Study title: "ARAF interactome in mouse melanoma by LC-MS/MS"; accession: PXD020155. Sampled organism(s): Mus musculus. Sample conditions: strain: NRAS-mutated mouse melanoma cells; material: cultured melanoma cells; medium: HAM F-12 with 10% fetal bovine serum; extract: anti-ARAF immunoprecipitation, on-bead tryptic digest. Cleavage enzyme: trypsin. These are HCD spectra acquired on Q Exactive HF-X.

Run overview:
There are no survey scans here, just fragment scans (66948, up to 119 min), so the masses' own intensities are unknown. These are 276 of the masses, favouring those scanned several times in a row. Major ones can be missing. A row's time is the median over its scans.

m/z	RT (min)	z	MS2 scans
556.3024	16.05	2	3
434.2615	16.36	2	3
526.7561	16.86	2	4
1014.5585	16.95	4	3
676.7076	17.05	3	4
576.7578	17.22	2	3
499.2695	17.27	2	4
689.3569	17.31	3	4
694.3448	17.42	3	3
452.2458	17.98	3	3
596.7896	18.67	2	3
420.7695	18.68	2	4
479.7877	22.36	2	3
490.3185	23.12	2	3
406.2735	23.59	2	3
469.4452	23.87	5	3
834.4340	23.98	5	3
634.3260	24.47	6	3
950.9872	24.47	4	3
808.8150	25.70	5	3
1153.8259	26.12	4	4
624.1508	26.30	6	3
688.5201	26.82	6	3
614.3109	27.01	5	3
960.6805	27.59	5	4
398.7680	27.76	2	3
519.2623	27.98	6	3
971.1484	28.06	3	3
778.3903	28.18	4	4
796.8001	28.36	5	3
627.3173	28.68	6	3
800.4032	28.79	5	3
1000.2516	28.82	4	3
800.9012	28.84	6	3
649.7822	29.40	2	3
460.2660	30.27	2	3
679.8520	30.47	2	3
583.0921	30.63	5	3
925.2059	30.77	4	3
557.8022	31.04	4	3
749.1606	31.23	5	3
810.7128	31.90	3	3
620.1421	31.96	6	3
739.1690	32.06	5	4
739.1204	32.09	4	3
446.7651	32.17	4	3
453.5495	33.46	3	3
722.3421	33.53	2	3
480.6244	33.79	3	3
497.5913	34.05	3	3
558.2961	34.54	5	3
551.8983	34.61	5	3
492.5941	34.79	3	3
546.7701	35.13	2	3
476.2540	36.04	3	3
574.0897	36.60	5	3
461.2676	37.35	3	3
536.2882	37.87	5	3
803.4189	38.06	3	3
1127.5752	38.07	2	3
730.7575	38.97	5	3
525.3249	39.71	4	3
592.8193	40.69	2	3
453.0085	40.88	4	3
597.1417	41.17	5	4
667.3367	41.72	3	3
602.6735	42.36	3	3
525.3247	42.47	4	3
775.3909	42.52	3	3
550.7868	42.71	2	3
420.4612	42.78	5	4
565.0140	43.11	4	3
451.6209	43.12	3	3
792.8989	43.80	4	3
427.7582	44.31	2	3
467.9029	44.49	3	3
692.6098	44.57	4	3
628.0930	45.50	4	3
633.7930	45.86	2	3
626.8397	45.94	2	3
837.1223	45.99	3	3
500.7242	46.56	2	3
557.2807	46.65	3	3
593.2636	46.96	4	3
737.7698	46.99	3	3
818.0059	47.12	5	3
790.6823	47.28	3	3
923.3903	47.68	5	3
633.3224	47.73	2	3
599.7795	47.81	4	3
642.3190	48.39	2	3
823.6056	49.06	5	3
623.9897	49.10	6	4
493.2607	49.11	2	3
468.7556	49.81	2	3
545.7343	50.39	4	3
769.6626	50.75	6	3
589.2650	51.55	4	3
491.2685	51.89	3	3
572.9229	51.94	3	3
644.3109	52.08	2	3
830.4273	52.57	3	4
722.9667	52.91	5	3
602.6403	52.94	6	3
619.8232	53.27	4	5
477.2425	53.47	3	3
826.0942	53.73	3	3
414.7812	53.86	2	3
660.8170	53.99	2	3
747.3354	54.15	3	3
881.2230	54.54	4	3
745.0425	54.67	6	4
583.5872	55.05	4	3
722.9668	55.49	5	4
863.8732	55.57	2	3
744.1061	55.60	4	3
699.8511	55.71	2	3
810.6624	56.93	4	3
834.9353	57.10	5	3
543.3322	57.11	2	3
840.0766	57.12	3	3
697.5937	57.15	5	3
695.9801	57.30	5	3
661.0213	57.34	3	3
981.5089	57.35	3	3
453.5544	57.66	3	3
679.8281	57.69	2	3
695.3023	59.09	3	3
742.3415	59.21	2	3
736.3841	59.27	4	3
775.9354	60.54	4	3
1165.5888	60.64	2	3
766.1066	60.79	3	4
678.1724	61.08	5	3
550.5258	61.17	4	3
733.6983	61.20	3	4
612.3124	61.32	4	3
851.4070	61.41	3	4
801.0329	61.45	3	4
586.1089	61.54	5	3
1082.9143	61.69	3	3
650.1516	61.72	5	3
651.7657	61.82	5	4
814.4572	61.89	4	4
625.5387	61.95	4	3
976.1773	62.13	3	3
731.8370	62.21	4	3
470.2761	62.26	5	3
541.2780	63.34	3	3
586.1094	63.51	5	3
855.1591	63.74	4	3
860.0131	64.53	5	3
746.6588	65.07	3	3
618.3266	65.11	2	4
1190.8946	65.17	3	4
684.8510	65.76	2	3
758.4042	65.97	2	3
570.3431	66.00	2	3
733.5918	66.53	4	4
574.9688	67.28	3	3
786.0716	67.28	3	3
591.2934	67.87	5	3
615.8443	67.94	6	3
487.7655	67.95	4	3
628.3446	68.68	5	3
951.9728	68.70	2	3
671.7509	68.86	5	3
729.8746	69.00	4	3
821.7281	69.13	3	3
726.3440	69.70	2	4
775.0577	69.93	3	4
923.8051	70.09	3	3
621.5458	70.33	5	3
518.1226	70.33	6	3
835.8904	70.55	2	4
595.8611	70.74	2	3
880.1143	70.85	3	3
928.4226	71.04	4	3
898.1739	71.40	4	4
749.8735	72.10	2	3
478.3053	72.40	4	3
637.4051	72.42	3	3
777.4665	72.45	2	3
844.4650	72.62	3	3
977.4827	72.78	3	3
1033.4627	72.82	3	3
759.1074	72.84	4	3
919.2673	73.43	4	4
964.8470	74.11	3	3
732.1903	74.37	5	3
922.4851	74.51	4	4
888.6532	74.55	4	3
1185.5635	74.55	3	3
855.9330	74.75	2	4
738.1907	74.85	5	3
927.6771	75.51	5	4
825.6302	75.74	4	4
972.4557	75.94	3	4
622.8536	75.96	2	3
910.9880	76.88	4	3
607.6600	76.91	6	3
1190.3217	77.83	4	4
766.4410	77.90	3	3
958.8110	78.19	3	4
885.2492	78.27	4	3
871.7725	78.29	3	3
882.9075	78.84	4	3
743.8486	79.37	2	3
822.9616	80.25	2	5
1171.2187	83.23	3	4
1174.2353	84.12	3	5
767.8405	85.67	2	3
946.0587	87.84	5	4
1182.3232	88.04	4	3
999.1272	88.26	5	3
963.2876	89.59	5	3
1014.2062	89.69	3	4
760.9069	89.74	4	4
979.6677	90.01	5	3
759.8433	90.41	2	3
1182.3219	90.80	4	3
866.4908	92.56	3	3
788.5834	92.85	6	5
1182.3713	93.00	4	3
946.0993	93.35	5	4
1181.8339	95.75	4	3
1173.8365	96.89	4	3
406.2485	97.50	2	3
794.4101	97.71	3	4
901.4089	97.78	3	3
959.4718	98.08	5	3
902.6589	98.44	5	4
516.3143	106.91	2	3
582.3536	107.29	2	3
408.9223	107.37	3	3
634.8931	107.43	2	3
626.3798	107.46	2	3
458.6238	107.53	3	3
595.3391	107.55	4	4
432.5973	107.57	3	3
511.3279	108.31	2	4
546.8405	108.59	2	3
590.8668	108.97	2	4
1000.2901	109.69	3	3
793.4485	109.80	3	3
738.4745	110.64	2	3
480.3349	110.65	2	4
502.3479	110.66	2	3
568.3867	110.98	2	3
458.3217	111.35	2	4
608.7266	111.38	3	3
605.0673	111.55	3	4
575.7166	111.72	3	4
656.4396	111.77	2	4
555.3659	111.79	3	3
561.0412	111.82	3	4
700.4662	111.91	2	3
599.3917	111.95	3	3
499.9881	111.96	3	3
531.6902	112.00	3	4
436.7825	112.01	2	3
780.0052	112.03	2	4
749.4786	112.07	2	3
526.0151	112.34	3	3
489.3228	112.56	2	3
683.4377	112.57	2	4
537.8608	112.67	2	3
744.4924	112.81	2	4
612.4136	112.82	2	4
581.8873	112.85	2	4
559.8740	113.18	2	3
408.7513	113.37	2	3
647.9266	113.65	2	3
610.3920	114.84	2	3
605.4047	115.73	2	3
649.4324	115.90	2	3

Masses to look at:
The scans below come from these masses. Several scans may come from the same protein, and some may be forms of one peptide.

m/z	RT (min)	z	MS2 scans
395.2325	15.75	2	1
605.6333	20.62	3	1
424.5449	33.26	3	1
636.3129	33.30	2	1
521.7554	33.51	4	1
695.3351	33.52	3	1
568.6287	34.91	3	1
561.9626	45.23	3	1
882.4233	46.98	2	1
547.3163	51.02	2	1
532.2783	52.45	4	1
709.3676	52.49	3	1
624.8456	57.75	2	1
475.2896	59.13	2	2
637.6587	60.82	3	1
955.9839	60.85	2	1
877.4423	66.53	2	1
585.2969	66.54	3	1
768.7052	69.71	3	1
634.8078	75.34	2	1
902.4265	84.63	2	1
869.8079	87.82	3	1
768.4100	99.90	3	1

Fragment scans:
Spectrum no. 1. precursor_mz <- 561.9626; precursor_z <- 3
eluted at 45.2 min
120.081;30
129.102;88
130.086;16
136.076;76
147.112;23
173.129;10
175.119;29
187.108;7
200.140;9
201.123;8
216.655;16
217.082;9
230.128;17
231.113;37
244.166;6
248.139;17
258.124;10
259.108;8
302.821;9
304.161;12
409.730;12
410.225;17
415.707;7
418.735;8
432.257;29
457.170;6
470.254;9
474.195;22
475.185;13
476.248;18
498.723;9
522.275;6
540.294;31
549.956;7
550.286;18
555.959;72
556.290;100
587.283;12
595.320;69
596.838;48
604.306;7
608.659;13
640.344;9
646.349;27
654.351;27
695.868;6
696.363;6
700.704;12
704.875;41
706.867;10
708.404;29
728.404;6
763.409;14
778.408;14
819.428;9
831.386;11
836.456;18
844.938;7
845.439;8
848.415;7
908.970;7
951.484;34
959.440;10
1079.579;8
Peak assignments: imm(F) at 120.081 | imm(Y) at 136.076 | y1 at 175.119 | int TD at 217.082 | a2 at 248.139 | b2-H2O at 258.124 | b2-NH3 at 259.108 | y2 at 304.161 | y6-H2O 2+ at 409.730 | y6-NH3 2+ at 410.225 | b7-H2O 2+ at 415.707 | y6 2+ at 418.735 | y3 at 432.257 | y11 3+ at 470.254 | b4-H2O at 474.195 | b4-NH3 at 475.185 | y7 2+ at 476.248 | y8 2+ at 540.294 | prec-H2O 3+ at 555.959 | prec-NH3 3+ at 556.290 | b5-H2O at 587.283 | y4 at 595.320 | y9 2+ at 596.838 | y10 2+ at 654.351 | y11-H2O 2+ at 695.868 | y11-NH3 2+ at 696.363 | y11 2+ at 704.875 | y5 at 708.404 | y12 2+ at 778.408 | y6-NH3 at 819.428 | b7-NH3 at 831.386 | y6 at 836.456 | b7 at 848.415 | y7 at 951.484 | b8-NH3 at 959.440 | y8 at 1079.579
Hits: {"QFTDLKDQLYKER": 0.99}
From: Breast cancer metastasis-suppressor 1-like protein (Brms1l, Q3U1T3)

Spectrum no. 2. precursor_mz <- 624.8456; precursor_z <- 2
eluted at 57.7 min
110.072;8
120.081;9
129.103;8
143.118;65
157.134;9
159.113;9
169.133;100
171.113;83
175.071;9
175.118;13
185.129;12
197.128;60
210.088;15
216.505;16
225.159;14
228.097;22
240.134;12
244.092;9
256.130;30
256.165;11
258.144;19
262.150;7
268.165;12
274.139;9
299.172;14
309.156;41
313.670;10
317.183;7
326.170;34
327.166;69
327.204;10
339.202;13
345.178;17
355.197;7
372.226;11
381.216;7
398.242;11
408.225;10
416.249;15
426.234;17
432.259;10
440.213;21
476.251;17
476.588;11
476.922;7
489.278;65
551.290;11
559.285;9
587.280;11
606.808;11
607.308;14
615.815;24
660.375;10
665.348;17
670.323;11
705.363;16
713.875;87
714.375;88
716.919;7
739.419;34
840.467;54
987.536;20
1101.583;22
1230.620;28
Peak assignments: -
Hits: unknown
Part of the spectrum fits: VASSVPVENFTIHGGLSR, charge 3, m/z 624.00; its peaks: b2 at 171.113 | y1 at 175.118 | b3 at 258.144 | y2 at 262.150 | b4 at 345.178 | y4 at 432.259 | y5 at 489.278 | y7 at 739.419 | y8 at 840.467 | y9 at 987.536 | y10 at 1101.583 | y11 at 1230.620

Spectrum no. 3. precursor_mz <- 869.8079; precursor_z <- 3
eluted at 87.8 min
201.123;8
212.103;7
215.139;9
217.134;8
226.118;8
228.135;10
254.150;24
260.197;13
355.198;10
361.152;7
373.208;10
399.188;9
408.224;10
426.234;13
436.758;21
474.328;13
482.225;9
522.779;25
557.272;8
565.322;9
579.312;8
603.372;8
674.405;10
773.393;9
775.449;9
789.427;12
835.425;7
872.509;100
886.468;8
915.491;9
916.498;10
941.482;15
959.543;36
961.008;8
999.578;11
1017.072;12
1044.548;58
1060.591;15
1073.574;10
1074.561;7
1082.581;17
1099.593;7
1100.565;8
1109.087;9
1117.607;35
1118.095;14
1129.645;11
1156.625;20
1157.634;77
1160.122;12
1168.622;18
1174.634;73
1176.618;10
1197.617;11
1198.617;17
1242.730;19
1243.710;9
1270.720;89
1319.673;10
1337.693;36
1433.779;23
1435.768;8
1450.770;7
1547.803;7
Peak assignments: int TV at 201.123 | int TI at 215.139 | b3-H2O at 254.150 | y2 at 260.197 | b4-H2O at 355.198 | b4 at 373.208 | int PTAE at 399.188 | b5-H2O at 426.234 | y8 2+ at 436.758 | y4 at 474.328 | b10 2+ at 522.779 | b6-H2O at 557.272 | b11 2+ at 579.312 | y5 at 603.372 | y6 at 674.405 | y7 at 775.449 | y8 at 872.509 | b9 at 915.491 | y17-NH3 2+ at 916.498 | y9 at 959.543 | y19 2+ at 1017.072 | b10 at 1044.548 | y10 at 1060.591 | y20-H2O 2+ at 1073.574 | y20 2+ at 1082.581 | y11-H2O at 1099.593 | y11-NH3 at 1100.565 | y11 at 1117.607 | y21 2+ at 1118.095 | a11 at 1129.645 | y12-H2O at 1156.625 | b11 at 1157.634 | y22-NH3 2+ at 1160.122 | y22 2+ at 1168.622 | y12 at 1174.634 | a12 at 1242.730 | b12 at 1270.720 | y13-H2O at 1319.673 | y13 at 1337.693 | b13 at 1433.779 | y14 at 1450.770 | b15 at 1547.803
Hits: {"ATVTAMIARELLYGGTSPTAETILK": 0.99}
From: Double-stranded RNA-binding protein Staufen homolog 1 (Stau1, Q9Z108)

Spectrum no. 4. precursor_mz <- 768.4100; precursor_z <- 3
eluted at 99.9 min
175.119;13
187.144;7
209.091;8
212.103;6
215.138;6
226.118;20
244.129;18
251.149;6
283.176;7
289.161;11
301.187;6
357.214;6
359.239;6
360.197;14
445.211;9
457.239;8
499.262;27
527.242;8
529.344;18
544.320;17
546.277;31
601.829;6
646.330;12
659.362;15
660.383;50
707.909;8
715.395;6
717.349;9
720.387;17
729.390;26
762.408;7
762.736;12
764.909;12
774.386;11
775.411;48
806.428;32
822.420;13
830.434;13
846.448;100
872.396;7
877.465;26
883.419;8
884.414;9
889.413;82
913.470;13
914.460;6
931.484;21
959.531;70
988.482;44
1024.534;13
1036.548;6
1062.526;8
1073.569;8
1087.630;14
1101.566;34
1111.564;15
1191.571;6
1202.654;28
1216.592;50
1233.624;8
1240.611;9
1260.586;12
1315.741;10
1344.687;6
Peak assignments: y1 at 175.119 | int DK at 244.129 | int LDK at 357.214 | y3 at 359.239 | b7 2+ at 445.211 | b4 at 499.262 | y5 at 529.344 | y10 2+ at 544.320 | y11 2+ at 601.829 | b5 at 646.330 | y6 at 660.383 | y13 2+ at 707.909 | b12-H2O 2+ at 720.387 | b12 2+ at 729.390 | prec-H2O 3+ at 762.408 | prec-NH3 3+ at 762.736 | b13 2+ at 764.909 | b6 at 774.386 | y7 at 775.411 | b14 2+ at 822.420 | y8 at 846.448 | b7-NH3 at 872.396 | b7 at 889.413 | y9 at 959.531 | b8 at 988.482 | a9 at 1073.569 | y10 at 1087.630 | b9 at 1101.566 | y11 at 1202.654 | b10 at 1216.592 | y12 at 1315.741 | b11 at 1344.687
Hits: {"RNLDFQDVLDKLADMGIAIR": 0.99}
From: RNA-splicing ligase RtcB homolog (Rtcb, Q99LF4)

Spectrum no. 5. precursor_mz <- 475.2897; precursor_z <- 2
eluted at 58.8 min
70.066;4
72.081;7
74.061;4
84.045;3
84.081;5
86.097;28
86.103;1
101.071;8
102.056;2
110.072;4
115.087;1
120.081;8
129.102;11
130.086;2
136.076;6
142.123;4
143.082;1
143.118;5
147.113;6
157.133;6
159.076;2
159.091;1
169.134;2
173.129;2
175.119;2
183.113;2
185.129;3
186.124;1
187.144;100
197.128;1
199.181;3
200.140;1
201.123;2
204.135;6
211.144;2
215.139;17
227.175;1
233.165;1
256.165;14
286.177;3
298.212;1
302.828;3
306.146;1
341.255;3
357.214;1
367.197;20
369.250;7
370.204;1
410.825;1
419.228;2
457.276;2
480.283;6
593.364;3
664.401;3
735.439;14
Peak assignments: a1 at 74.061 | imm(K-NH3) at 84.081 | imm(L/I) at 86.097 | int AA-CO at 115.087 | y1-H2O at 129.102 | y1-NH3 at 130.086 | imm(Y) at 136.076 | int AA at 143.082 | y1 at 147.113 | int IA-CO at 157.133 | int IA at 185.129 | y2-H2O at 186.124 | a2 at 187.144 | b2-H2O at 197.128 | int LI-CO at 199.181 | y2 at 204.135 | b2 at 215.139 | int LI at 227.175 | int IAA at 256.165 | b3 at 286.177 | int ALI at 298.212 | b4 at 357.214 | y3 at 367.197 | int IAAL at 369.250 | y4 at 480.283 | y5 at 593.364 | y6 at 664.401 | y7 at 735.439
Hits: {"TIAALIYGK": 0.99}
From: DnaJ homolog subfamily C member 10 (Dnajc10, Q9DC23)

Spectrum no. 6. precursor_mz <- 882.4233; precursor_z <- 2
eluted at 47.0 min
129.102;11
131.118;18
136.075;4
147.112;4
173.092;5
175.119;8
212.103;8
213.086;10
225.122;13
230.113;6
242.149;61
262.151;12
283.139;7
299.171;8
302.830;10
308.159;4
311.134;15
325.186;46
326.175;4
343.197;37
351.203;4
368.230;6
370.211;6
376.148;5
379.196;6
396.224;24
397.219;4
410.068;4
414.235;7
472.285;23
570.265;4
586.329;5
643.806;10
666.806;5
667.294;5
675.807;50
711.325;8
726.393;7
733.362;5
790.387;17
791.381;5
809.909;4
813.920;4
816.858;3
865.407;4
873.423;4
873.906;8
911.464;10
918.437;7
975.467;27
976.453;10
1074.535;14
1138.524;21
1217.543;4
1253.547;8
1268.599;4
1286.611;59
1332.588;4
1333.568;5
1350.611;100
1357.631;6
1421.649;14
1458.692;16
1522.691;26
Peak assignments: imm(Y) at 136.075 | int TA at 173.092 | y1 at 175.119 | int NP at 212.103 | int PD at 213.086 | b2-NH3 at 225.122 | int QT at 230.113 | b2 at 242.149 | y2 at 262.151 | b3-H2O at 325.186 | b3-NH3 at 326.175 | b3 at 343.197 | int PDY at 376.148 | b4-H2O at 396.224 | b4 at 414.235 | y4 at 472.285 | y5 at 586.329 | y12-CH4SO 2+ at 643.806 | y12-H2O 2+ at 666.806 | y12-NH3 2+ at 667.294 | y12 2+ at 675.807 | y13 2+ at 711.325 | y7-CH4SO at 726.393 | y6 at 733.362 | y7 at 790.387 | prec-H2O 2+ at 873.423 | prec-NH3 2+ at 873.906 | y9-CH4SO at 911.464 | y8 at 918.437 | y9 at 975.467 | y10-CH4SO at 1074.535 | y10 at 1138.524 | y11 at 1253.547 | y12-CH4SO at 1286.611 | y12-H2O at 1332.588 | y12-NH3 at 1333.568 | y12 at 1350.611 | y13 at 1421.649 | y14-CH4SO at 1458.692 | y14 at 1522.691
Hits: {"LQTAPDYGQGM(ox)NPISR": 0.99}
From: a variant or close relative of Double-stranded RNA-binding protein Staufen homolog 1 (Stau1, Q9Z108)

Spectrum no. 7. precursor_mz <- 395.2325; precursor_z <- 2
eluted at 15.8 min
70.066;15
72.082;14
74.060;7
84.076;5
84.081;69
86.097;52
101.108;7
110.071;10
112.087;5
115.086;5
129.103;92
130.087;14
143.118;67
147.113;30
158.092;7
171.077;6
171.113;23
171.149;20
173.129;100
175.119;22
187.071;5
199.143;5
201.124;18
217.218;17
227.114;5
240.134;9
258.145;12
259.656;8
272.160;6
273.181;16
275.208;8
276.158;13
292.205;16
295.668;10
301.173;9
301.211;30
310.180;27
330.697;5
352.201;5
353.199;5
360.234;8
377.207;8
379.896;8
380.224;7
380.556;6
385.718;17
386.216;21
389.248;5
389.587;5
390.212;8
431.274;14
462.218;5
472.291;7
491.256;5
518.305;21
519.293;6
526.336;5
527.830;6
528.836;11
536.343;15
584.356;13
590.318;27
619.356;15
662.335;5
Peak assignments: imm(T) at 74.060 | imm(K-NH3) at 84.081 | imm(L/I) at 86.097 | imm(K) at 101.108 | imm(R-NH3) at 112.087 | y1-H2O at 129.103 | y1-NH3 at 130.087 | a2 at 143.118 | y1 at 147.113 | b2 at 171.113 | y5 2+ at 259.656 | b3 at 272.160 | y6-H2O 2+ at 301.173 | y6 2+ at 310.180 | y3 at 360.234 | y4 at 431.274 | y5 at 518.305 | y6 at 619.356
Hits: {"GLTSAGRK": 0.98}
From: Large ribosomal subunit protein eL15 (Rpl15, Q9CZM2)

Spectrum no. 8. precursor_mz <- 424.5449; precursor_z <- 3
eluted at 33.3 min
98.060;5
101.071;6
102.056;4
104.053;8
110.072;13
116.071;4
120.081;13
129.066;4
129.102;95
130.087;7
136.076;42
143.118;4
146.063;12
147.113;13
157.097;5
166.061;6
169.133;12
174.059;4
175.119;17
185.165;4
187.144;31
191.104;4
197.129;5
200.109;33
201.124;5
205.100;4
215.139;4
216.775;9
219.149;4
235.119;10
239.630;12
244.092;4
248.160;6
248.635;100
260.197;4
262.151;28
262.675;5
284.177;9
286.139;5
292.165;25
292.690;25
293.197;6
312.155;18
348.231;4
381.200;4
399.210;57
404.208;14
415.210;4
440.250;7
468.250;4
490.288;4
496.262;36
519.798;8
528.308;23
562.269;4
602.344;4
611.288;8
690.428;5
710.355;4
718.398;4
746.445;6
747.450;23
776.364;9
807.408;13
Peak assignments: imm(M) at 104.053 | imm(H) at 110.072 | imm(Y) at 136.076 | a1 at 146.063 | int PV-CO at 169.133 | b1 at 174.059 | y1 at 175.119 | y3-H2O 2+ at 191.104 | int PV at 197.129 | y3 2+ at 200.109 | int PH at 235.119 | y4-H2O 2+ at 239.630 | y4 2+ at 248.635 | y2 at 262.151 | int YK at 292.165 | int PVD at 312.155 | y3-H2O at 381.200 | y3 at 399.210 | y7 2+ at 404.208 | int KPVD at 440.250 | y4 at 496.262 | b4 at 562.269 | y5 at 611.288 | y6 at 710.355 | b6 at 776.364 | y7 at 807.408
Hits: {"(ac)-MYKPVDPHSR": 0.99}
From: Double-stranded RNA-binding protein Staufen homolog 1 (Stau1, Q9Z108)

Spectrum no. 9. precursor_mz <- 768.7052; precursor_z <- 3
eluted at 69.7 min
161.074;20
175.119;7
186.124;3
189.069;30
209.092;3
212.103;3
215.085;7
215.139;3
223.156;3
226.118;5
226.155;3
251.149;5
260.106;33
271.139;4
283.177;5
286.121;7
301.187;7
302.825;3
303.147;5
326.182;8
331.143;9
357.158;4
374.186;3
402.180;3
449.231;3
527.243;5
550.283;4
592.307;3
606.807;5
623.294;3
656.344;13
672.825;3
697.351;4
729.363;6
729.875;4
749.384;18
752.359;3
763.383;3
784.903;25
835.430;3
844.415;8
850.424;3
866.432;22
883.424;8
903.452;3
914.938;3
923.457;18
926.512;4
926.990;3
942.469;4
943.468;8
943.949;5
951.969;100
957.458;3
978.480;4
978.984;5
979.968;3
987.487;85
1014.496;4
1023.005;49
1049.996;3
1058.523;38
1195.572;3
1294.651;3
Peak assignments: a2 at 161.074 | y1 at 175.119 | y3-H2O 2+ at 186.124 | b2 at 189.069 | int LT at 215.139 | b3 at 260.106 | int AAAG at 271.139 | a4 at 303.147 | b4 at 331.143 | a5 at 374.186 | b5 at 402.180 | y10 2+ at 606.807 | y11 2+ at 656.344 | y12 2+ at 749.384 | y13 2+ at 784.903 | y14 2+ at 866.432 | y15-NH3 2+ at 914.938 | y15 2+ at 923.457 | y8 at 942.469 | y16 2+ at 951.969 | y17-H2O 2+ at 978.480 | y17-H2O 2+ 13C at 978.984 | y17 2+ at 987.487 | y18-NH3 2+ at 1014.496 | y18 2+ at 1023.005 | y19 2+ at 1058.523 | y11-NH3 at 1294.651
Hits: {"GMAAAGNYAWVNRSSMTFLTR": 0.99}
From: RNA-splicing ligase RtcB homolog (Rtcb, Q99LF4)

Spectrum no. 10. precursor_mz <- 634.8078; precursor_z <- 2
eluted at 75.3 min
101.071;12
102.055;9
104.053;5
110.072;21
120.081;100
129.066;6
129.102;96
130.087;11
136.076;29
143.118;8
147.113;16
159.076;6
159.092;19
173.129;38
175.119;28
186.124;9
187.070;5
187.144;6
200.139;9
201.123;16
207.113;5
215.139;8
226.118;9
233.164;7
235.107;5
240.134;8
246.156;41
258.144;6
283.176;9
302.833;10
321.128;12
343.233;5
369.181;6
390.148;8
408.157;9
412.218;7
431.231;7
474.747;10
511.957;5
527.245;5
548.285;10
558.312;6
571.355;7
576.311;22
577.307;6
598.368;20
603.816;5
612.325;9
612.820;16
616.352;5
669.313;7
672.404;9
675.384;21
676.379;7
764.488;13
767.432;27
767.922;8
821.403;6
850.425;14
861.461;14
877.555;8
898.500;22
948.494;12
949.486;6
Peak assignments: imm(M) at 104.053 | imm(F) at 120.081 | imm(W) at 159.092 | y1 at 175.119 | y2 at 246.156 | b2 at 321.128 | b3-H2O at 390.148 | b3 at 408.157 | y7 2+ at 431.231 | y8 2+ at 474.747 | y9 2+ at 548.285 | y5 at 576.311 | y6 at 675.384 | y7 at 861.461 | y8 at 948.494
Hits: {"(ac)-MFSWVSKDAR": 0.99}
From: EH domain-containing protein 1 (Ehd1, Q9WVK4)

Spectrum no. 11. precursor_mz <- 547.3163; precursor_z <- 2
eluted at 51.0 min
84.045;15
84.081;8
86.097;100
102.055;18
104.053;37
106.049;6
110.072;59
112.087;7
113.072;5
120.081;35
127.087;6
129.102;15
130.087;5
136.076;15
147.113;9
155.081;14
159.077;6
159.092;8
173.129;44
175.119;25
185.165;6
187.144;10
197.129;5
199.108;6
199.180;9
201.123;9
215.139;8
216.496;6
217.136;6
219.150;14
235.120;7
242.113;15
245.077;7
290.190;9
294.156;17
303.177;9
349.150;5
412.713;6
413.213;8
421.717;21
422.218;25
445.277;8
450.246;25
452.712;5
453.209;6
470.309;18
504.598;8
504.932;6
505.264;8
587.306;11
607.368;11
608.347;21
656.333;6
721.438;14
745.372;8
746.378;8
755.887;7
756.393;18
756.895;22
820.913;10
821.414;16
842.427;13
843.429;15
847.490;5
Peak assignments: imm(Q-NH3) at 84.045 | imm(K-NH3) at 84.081 | imm(L/I) at 86.097 | y1-H2O at 129.102 | y1-NH3 at 130.087 | imm(Y) at 136.076 | y1 at 147.113 | b2 at 159.077 | b3-H2O at 242.113 | int YGQ at 349.150 | y4 at 445.277 | y5 at 608.347 | y6 at 721.438
Hits: {"ASTLLYGQLK": 0.99}
From: DnaJ homolog subfamily C member 10 (Dnajc10, Q9DC23)

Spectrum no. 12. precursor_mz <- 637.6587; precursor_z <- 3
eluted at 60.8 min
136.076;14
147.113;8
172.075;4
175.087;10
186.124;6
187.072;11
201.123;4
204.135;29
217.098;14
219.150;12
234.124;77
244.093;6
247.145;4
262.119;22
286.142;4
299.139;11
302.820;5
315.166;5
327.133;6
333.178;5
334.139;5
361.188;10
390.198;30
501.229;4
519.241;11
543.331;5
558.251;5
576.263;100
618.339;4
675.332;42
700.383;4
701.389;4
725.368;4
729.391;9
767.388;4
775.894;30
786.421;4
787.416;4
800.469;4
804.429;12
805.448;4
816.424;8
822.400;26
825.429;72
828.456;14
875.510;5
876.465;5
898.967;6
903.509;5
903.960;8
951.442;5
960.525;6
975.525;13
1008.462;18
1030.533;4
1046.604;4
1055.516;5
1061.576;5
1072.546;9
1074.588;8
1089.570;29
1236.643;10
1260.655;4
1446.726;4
Peak assignments: y1 at 147.113 | y2-H2O at 186.124 | int GE at 187.072 | int VT at 201.123 | y2 at 204.135 | int FV-CO at 219.150 | a2 at 234.124 | int GEG at 244.093 | int FV at 247.145 | b2 at 262.119 | int VGE at 286.142 | y3-H2O at 315.166 | y3 at 333.178 | int GEF at 334.139 | b3 at 361.188 | y4 at 390.198 | y5-H2O at 501.229 | y5 at 519.241 | y6-H2O at 558.251 | y6 at 576.263 | b5 at 618.339 | y7 at 675.332 | b6-NH3 at 700.383 | y14 2+ at 725.368 | y15-NH3 2+ at 767.388 | y15 2+ at 775.894 | b7-H2O at 786.421 | b7-NH3 at 787.416 | y16-H2O 2+ at 816.424 | y8 at 822.400 | y16 2+ at 825.429 | a8 at 875.510 | y17 2+ at 898.967 | b8 at 903.509 | y9 at 951.442 | b9 at 960.525 | y10 at 1008.462 | a10 at 1061.576 | b10-NH3 at 1072.546 | b10 at 1089.570 | b11 at 1236.643
Hits: {"NFVTRVSVGEFVGEGEGK": 0.99}
From: Double-stranded RNA-binding protein Staufen homolog 1 (Stau1, Q9Z108)

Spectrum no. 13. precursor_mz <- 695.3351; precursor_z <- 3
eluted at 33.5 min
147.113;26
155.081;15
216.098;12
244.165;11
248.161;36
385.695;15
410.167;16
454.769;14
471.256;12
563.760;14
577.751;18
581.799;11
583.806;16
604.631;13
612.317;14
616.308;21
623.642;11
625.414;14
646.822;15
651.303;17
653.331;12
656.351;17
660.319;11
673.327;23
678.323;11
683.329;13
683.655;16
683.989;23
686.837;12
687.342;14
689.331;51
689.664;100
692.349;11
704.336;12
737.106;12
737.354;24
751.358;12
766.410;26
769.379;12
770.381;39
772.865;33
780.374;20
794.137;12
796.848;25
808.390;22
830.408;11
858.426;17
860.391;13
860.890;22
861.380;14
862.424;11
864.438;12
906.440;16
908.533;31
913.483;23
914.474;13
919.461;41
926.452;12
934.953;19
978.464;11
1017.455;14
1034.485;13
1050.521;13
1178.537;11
Peak assignments: y1 at 147.113 | int GP at 155.081 | b2 at 216.098 | y2 at 248.161 | b5-NH3 at 410.167 | b11-NH3 2+ at 577.751 | y15 3+ at 604.631 | y16 3+ at 623.642 | prec-H2O 3+ at 689.331 | prec-NH3 3+ at 689.664 | y11 2+ at 704.336 | y6 at 766.410 | y12 2+ at 772.865 | b14-NH3 2+ at 796.848 | b15-H2O 2+ at 860.391 | b15-H2O 2+ 13C at 860.890 | y15 2+ at 906.440 | y7 at 913.483 | y16-NH3 2+ at 926.452 | y16 2+ at 934.953 | y17 2+ at 978.464
Hits: {"QSGPGLHNQDHFYQQVTK": 0.99}
From: Protein transport protein Sec16A (Sec16a, E9QAT4)

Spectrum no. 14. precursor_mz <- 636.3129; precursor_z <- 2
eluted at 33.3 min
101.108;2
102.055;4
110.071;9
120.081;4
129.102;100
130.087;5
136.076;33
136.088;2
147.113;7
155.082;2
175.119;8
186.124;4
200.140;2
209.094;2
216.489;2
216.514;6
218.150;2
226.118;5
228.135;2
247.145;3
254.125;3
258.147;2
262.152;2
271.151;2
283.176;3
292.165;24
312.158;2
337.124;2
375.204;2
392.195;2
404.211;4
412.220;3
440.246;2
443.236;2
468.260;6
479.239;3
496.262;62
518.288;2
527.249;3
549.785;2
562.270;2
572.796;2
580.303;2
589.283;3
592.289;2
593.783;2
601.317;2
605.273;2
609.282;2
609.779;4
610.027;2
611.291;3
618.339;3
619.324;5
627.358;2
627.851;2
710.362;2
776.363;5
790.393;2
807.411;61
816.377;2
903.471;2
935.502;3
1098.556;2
Same neutral mass as scan 8, in a different charge state and at about the same time. Recurring here: that scan's b6, y1, y2, y4, y5, y6, y7 and y7 2+.
Peak assignments: imm(K) at 101.108 | imm(H) at 110.071 | imm(Y) at 136.076 | y1 at 175.119 | y2 at 262.152 | int YK at 292.165 | int PVD at 312.158 | b2 at 337.124 | y7 2+ at 404.211 | y8 2+ at 468.260 | y4-NH3 at 479.239 | y4 at 496.262 | y9 2+ at 549.785 | b4 at 562.270 | y5 at 611.291 | y6 at 710.362 | b6 at 776.363 | y7-NH3 at 790.393 | y7 at 807.411 | y8 at 935.502 | y9 at 1098.556
Hits: {"(ac)-MYKPVDPHSR": 0.99}
From: Double-stranded RNA-binding protein Staufen homolog 1 (Stau1, Q9Z108)

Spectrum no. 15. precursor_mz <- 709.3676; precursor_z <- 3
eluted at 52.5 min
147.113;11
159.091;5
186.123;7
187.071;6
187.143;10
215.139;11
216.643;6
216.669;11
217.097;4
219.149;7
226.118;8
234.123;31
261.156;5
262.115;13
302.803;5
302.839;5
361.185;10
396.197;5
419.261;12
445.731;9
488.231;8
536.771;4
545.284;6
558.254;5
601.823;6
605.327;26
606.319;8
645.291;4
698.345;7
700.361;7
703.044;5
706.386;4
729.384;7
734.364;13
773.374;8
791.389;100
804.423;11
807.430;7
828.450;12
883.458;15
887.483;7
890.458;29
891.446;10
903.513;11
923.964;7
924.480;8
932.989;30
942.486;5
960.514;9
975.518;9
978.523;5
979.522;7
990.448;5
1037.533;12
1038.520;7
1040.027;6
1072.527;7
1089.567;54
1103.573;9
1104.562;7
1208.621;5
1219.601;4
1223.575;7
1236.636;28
Compared with scan 12, this peptide measures about 215.13 Da heavier. The peaks in common include that scan's b2, b3, b8, b9, b10, b11 and y1. Shifted by that mass: scan 12's y2 to 419.261 (y4 here), y4 to 605.327 (y6 here), y5 to 734.364 (y7 here), y6 to 791.389 (y8 here), y7 to 890.458 (y9 here).
Peak assignments: y1 at 147.113 | int GK at 186.123 | int GE at 187.071 | a2 at 234.123 | b2 at 262.115 | b3 at 361.185 | y8 2+ at 396.197 | y4 at 419.261 | y9 2+ at 445.731 | b10-NH3 2+ at 536.771 | b10 2+ at 545.284 | y6 at 605.327 | y7 at 734.364 | y8-H2O at 773.374 | y8 at 791.389 | b7 at 804.423 | y17 2+ at 883.458 | y9 at 890.458 | b8 at 903.513 | y18-NH3 2+ at 924.480 | y18 2+ at 932.989 | b9 at 960.514 | y10 at 1037.533 | b10-NH3 at 1072.527 | b10 at 1089.567 | b11-NH3 at 1219.601 | y12 at 1223.575 | b11 at 1236.636
Hits: {"NFVTRVSVGEFVGEGEGKSK": 0.99}
From: Double-stranded RNA-binding protein Staufen homolog 1 (Stau1, Q9Z108)

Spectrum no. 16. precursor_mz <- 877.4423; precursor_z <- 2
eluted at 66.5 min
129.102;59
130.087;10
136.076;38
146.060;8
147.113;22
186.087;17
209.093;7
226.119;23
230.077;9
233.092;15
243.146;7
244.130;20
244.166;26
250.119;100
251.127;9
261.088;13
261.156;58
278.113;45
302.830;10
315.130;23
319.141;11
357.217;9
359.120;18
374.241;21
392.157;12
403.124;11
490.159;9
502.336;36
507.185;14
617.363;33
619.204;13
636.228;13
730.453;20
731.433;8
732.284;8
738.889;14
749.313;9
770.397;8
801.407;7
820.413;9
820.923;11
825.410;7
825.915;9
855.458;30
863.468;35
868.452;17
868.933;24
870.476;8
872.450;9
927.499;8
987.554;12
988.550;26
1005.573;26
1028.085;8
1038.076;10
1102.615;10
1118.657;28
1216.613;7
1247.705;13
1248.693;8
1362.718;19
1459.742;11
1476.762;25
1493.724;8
Peak assignments: y1-H2O at 129.102 | y1-NH3 at 130.087 | imm(Y) at 136.076 | y1 at 147.113 | int ND at 230.077 | y2-H2O at 243.146 | y2-NH3 at 244.130 | a2 at 250.119 | b2-NH3 at 261.088 | y2 at 261.156 | b2 at 278.113 | y3-NH3 at 357.217 | int NDE at 359.120 | y3 at 374.241 | b3 at 392.157 | b4-NH3 at 490.159 | y4 at 502.336 | b4 at 507.185 | y5 at 617.363 | b5-NH3 at 619.204 | b5 at 636.228 | y6 at 730.453 | b6-NH3 at 732.284 | y12 2+ at 738.889 | b6 at 749.313 | y13 2+ at 820.413 | prec-NH3 2+ at 868.933 | y8-H2O at 987.554 | y8-NH3 at 988.550 | y8 at 1005.573 | y9 at 1118.657 | y10 at 1247.705 | y11 at 1362.718 | y12-NH3 at 1459.742 | y12 at 1476.762 | b12 at 1493.724
Hits: {"NYNDELQFLDKINK": 0.99}
From: RNA-splicing ligase RtcB homolog (Rtcb, Q99LF4)

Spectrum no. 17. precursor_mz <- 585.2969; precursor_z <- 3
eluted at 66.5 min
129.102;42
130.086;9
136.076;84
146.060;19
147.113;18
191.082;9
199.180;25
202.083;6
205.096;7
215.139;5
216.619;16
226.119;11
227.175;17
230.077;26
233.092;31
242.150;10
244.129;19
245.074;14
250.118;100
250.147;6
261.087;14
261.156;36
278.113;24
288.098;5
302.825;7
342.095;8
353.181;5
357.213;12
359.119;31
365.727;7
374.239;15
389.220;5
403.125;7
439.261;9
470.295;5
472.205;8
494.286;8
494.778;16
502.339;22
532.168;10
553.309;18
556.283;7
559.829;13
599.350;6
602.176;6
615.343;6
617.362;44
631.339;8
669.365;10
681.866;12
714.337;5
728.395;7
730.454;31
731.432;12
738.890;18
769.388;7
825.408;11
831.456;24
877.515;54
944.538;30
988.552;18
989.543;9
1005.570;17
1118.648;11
The same neutral mass as scan 16, at another charge and at about the same time. Shared peaks include scan 16's y2, y3, y4, y5, y6, y8, y9 and y12 2+.
Peak assignments: y1-H2O at 129.102 | y1-NH3 at 130.086 | imm(Y) at 136.076 | y1 at 147.113 | int ND-CO at 202.083 | int ND at 230.077 | int LQ at 242.150 | y2-NH3 at 244.129 | int DE at 245.074 | a2 at 250.118 | b2-NH3 at 261.087 | y2 at 261.156 | b2 at 278.113 | y3-NH3 at 357.213 | int NDE at 359.119 | y6 2+ at 365.727 | y3 at 374.239 | int LQF at 389.220 | y7 2+ at 439.261 | int LDKI at 470.295 | int NDEL at 472.205 | y8-H2O 2+ at 494.286 | y8-NH3 2+ at 494.778 | y4 at 502.339 | y9 2+ at 559.829 | y5-H2O at 599.350 | y10-H2O 2+ at 615.343 | y5 at 617.362 | y11 2+ at 681.866 | y6 at 730.454 | y12 2+ at 738.890 | y7 at 877.515 | y8-NH3 at 988.552 | y8 at 1005.570 | y9 at 1118.648
Hits: {"NYNDELQFLDKINK": 0.99}
From: RNA-splicing ligase RtcB homolog (Rtcb, Q99LF4)

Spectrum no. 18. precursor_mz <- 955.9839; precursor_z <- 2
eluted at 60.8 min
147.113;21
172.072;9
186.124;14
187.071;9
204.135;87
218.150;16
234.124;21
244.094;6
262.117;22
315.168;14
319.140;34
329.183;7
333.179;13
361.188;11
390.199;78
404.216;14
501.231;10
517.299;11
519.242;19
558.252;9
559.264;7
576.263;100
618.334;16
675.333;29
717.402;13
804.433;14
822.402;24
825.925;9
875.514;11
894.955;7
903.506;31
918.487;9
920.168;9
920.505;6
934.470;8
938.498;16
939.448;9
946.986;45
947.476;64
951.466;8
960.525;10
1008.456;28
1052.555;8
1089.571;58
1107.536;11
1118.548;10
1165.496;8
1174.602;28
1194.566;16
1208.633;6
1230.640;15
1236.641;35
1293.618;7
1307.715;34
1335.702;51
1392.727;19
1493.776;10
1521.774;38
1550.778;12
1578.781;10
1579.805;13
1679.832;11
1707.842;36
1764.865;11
Same neutral mass as scan 12, at another charge and at about the same time. Recurring here: that scan's y2, y3, y4, y5, y6, y7, y8 and y10.
Peak assignments: y1 at 147.113 | y2-H2O at 186.124 | int GE at 187.071 | y2 at 204.135 | a2 at 234.124 | int GEG at 244.094 | b2 at 262.117 | y3-H2O at 315.168 | y3 at 333.179 | b3 at 361.188 | y4 at 390.199 | y5-H2O at 501.231 | y5 at 519.242 | y6-H2O at 558.252 | y6 at 576.263 | b5 at 618.334 | y7 at 675.333 | b6 at 717.402 | b7 at 804.433 | y8 at 822.402 | a8 at 875.514 | b8 at 903.506 | prec-H2O 2+ at 946.986 | prec-NH3 2+ at 947.476 | b9 at 960.525 | y10 at 1008.456 | b10 at 1089.571 | y11 at 1107.536 | y12 at 1194.566 | b11 at 1236.641 | y13 at 1293.618 | a12 at 1307.715 | b12 at 1335.702 | b13 at 1392.727 | a14 at 1493.776 | b14 at 1521.774 | y15 at 1550.778 | b15 at 1578.781 | a16 at 1679.832 | b16 at 1707.842 | b17 at 1764.865
Hits: {"NFVTRVSVGEFVGEGEGK": 0.99}
From: Double-stranded RNA-binding protein Staufen homolog 1 (Stau1, Q9Z108)

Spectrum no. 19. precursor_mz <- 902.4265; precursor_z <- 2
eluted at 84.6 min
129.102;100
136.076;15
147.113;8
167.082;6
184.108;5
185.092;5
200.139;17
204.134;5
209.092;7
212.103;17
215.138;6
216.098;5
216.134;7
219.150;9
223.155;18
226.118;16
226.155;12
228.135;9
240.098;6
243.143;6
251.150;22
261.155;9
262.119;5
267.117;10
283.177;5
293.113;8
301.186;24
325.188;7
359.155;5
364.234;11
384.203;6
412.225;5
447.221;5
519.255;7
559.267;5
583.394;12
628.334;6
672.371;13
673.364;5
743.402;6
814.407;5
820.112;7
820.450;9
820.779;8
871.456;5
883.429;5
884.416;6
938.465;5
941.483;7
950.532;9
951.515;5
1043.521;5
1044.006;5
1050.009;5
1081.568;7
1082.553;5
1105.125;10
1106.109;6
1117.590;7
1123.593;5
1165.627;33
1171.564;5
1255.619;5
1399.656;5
Peak assignments: -
Hits: unidentified

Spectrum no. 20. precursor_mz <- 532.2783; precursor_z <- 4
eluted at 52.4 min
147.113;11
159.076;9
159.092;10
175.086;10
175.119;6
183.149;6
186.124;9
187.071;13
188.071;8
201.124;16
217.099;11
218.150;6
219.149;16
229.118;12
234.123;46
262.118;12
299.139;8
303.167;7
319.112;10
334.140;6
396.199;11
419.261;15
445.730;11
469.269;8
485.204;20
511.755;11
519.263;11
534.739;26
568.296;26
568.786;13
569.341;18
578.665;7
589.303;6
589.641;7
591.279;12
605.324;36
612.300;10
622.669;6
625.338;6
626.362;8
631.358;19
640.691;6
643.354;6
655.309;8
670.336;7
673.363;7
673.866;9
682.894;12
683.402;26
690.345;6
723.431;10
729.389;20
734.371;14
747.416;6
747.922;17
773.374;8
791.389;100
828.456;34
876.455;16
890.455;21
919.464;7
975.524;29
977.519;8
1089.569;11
The same neutral mass as scan 15, at another charge and at about the same time. Recurring here: that scan's y1, y4, y6, y7, y8, y8 2+, y9 and y9 2+.
Peak assignments: y1 at 147.113 | a2 at 234.123 | b2 at 262.118 | y6 2+ at 303.167 | int GEF at 334.140 | y8 2+ at 396.199 | y4 at 419.261 | y9 2+ at 445.730 | y10 2+ at 519.263 | y17 3+ at 589.303 | y17 3+ 13C at 589.641 | y6 at 605.324 | y12 2+ at 612.300 | y7 at 734.371 | y8-H2O at 773.374 | y8 at 791.389 | y9 at 890.455 | b10 at 1089.569
Hits: {"NFVTRVSVGEFVGEGEGKSK": 0.99}
From: Double-stranded RNA-binding protein Staufen homolog 1 (Stau1, Q9Z108)

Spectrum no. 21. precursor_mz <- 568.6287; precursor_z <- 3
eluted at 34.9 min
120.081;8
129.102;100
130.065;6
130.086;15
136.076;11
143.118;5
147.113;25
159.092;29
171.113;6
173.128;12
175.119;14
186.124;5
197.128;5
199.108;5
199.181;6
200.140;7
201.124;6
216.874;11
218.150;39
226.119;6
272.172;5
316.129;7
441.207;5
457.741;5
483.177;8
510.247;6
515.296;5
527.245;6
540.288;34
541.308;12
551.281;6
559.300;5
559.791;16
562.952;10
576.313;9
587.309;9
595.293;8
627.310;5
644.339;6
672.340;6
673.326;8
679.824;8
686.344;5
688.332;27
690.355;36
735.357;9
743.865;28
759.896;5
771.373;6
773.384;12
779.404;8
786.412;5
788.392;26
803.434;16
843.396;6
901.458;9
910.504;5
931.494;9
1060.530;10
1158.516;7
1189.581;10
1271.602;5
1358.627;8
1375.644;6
Peak assignments: y1-H2O at 129.102 | y1-NH3 at 130.086 | y1 at 147.113 | imm(W) at 159.092 | b2-NH3 at 199.108 | y2-H2O at 200.140 | y2-NH3 at 201.124 | y2 at 218.150 | int WE at 316.129 | y8-NH3 2+ at 457.741 | b4 at 515.296 | prec-NH3 3+ at 562.952 | y5 at 576.313 | y10 2+ at 595.293 | b5-NH3 at 627.310 | b5 at 644.339 | y6-H2O at 672.340 | y6-NH3 at 673.326 | y11-NH3 2+ at 679.824 | b11 2+ at 686.344 | y11 2+ at 688.332 | y6 at 690.355 | b12-NH3 2+ at 735.357 | b12 2+ at 743.865 | b6 at 773.384 | y7-NH3 at 786.412 | y13 2+ at 788.392 | y7 at 803.434 | y8 at 931.494 | y9 at 1060.530 | y10 at 1189.581 | y11-NH3 at 1358.627 | y11 at 1375.644
Hits: {"KSIWEEQINSRDAK": 0.99}
From: DnaJ homolog subfamily C member 10 (Dnajc10, Q9DC23)

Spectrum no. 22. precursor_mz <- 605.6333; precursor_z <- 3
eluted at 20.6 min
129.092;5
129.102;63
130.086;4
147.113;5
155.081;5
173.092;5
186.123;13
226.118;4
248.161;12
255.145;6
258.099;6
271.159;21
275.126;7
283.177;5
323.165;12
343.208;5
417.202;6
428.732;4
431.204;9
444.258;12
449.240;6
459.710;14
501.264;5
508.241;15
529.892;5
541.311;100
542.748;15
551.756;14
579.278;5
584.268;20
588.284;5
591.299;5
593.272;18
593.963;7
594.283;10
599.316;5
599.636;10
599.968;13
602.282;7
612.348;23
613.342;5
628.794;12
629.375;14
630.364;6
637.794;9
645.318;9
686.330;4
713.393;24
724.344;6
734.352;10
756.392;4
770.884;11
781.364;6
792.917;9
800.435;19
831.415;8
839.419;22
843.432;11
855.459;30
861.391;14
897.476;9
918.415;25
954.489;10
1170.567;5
Peak assignments: a2 at 129.102 | b3-H2O at 226.118 | y2-NH3 at 255.145 | y9 2+ at 449.240 | prec-H2O 3+ at 599.636 | prec-H2O 3+ 13C at 599.968 | b9 at 861.391 | y9 at 897.476 | b10 at 918.415 | y10 at 954.489
Hits: {"VGSTTNEATGEAGAISPPR": 0.60, "another sequence or form": 0.40}
From: Protein Wnt-9a (Wnt9a, Q8R5M2), if the peptide is right

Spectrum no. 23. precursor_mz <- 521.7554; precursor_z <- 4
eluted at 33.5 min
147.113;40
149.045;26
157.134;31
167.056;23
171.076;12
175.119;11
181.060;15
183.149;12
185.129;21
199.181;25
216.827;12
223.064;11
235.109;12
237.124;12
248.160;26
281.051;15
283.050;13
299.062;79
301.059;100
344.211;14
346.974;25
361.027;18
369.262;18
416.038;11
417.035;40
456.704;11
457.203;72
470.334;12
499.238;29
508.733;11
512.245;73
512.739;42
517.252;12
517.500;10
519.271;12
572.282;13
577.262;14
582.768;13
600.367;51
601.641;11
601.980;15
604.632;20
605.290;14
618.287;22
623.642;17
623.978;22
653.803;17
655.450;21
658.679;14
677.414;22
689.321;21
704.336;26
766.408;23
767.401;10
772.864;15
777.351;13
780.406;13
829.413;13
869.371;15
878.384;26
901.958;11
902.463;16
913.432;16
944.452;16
Same neutral mass as scan 13, at another charge and at about the same time. Shared peaks include scan 13's y1, y2, y6, y11 2+, y12 2+, y15 3+ and y16 3+.
Peak assignments: y1 at 147.113 | y2 at 248.160 | b10-H2O 2+ at 508.733 | prec-H2O 4+ at 517.252 | prec-NH3 4+ at 517.500 | y14 3+ at 572.282 | b11-H2O 2+ at 577.262 | y15 3+ at 604.632 | y16 3+ at 623.642 | y16 3+ 13C at 623.978 | y11 2+ at 704.336 | y6 at 766.408 | y12 2+ at 772.864 | y13 2+ at 829.413
Hits: {"QSGPGLHNQDHFYQQVTK": 0.99}
From: Protein transport protein Sec16A (Sec16a, E9QAT4)

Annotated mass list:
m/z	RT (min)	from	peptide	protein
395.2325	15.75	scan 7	GLTSAGRK	Rpl15
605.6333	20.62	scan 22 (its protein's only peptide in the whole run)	VGSTTNEATGEAGAISPPR (uncertain)	Wnt9a, if the peptide is right (rests on one peptide)
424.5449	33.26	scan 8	(ac)-MYKPVDPHSR	Stau1
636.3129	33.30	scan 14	(ac)-MYKPVDPHSR	Stau1
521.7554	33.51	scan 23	QSGPGLHNQDHFYQQVTK	Sec16a
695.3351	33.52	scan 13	QSGPGLHNQDHFYQQVTK	Sec16a
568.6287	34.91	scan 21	KSIWEEQINSRDAK	Dnajc10
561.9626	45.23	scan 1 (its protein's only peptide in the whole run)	QFTDLKDQLYKER	Brms1l (rests on one peptide)
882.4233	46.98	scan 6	LQTAPDYGQGM(ox)NPISR	a variant or close relative of Stau1
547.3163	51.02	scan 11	ASTLLYGQLK	Dnajc10
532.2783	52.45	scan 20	NFVTRVSVGEFVGEGEGKSK	Stau1
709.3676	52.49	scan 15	NFVTRVSVGEFVGEGEGKSK	Stau1
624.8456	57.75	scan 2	unknown	-
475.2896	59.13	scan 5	TIAALIYGK	Dnajc10
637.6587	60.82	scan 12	NFVTRVSVGEFVGEGEGK	Stau1
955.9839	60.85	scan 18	NFVTRVSVGEFVGEGEGK	Stau1
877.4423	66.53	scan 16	NYNDELQFLDKINK	Rtcb
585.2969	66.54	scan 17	NYNDELQFLDKINK	Rtcb
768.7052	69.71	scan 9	GMAAAGNYAWVNRSSMTFLTR	Rtcb
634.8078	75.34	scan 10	(ac)-MFSWVSKDAR	Ehd1
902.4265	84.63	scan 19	unknown	-
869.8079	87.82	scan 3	ATVTAMIARELLYGGTSPTAETILK	Stau1
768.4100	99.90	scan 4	RNLDFQDVLDKLADMGIAIR	Rtcb

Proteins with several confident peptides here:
- Scans 3, 6, 8, 12, 14, 15, 18 and 20: 5 peptides of Double-stranded RNA-binding protein Staufen homolog 1 (Stau1, Q9Z108) or of its close relatives.
- Scans 4, 9, 16 and 17: 3 peptides of RNA-splicing ligase RtcB homolog (Rtcb, Q99LF4). These scans cover residues 4-17, 309-329 and 441-460 of its 505 residues.
- Scans 5, 11 and 21: 3 peptides of DnaJ homolog subfamily C member 10 (Dnajc10, Q9DC23). These scans cover residues 493-502 and 756-778 of its 793 residues.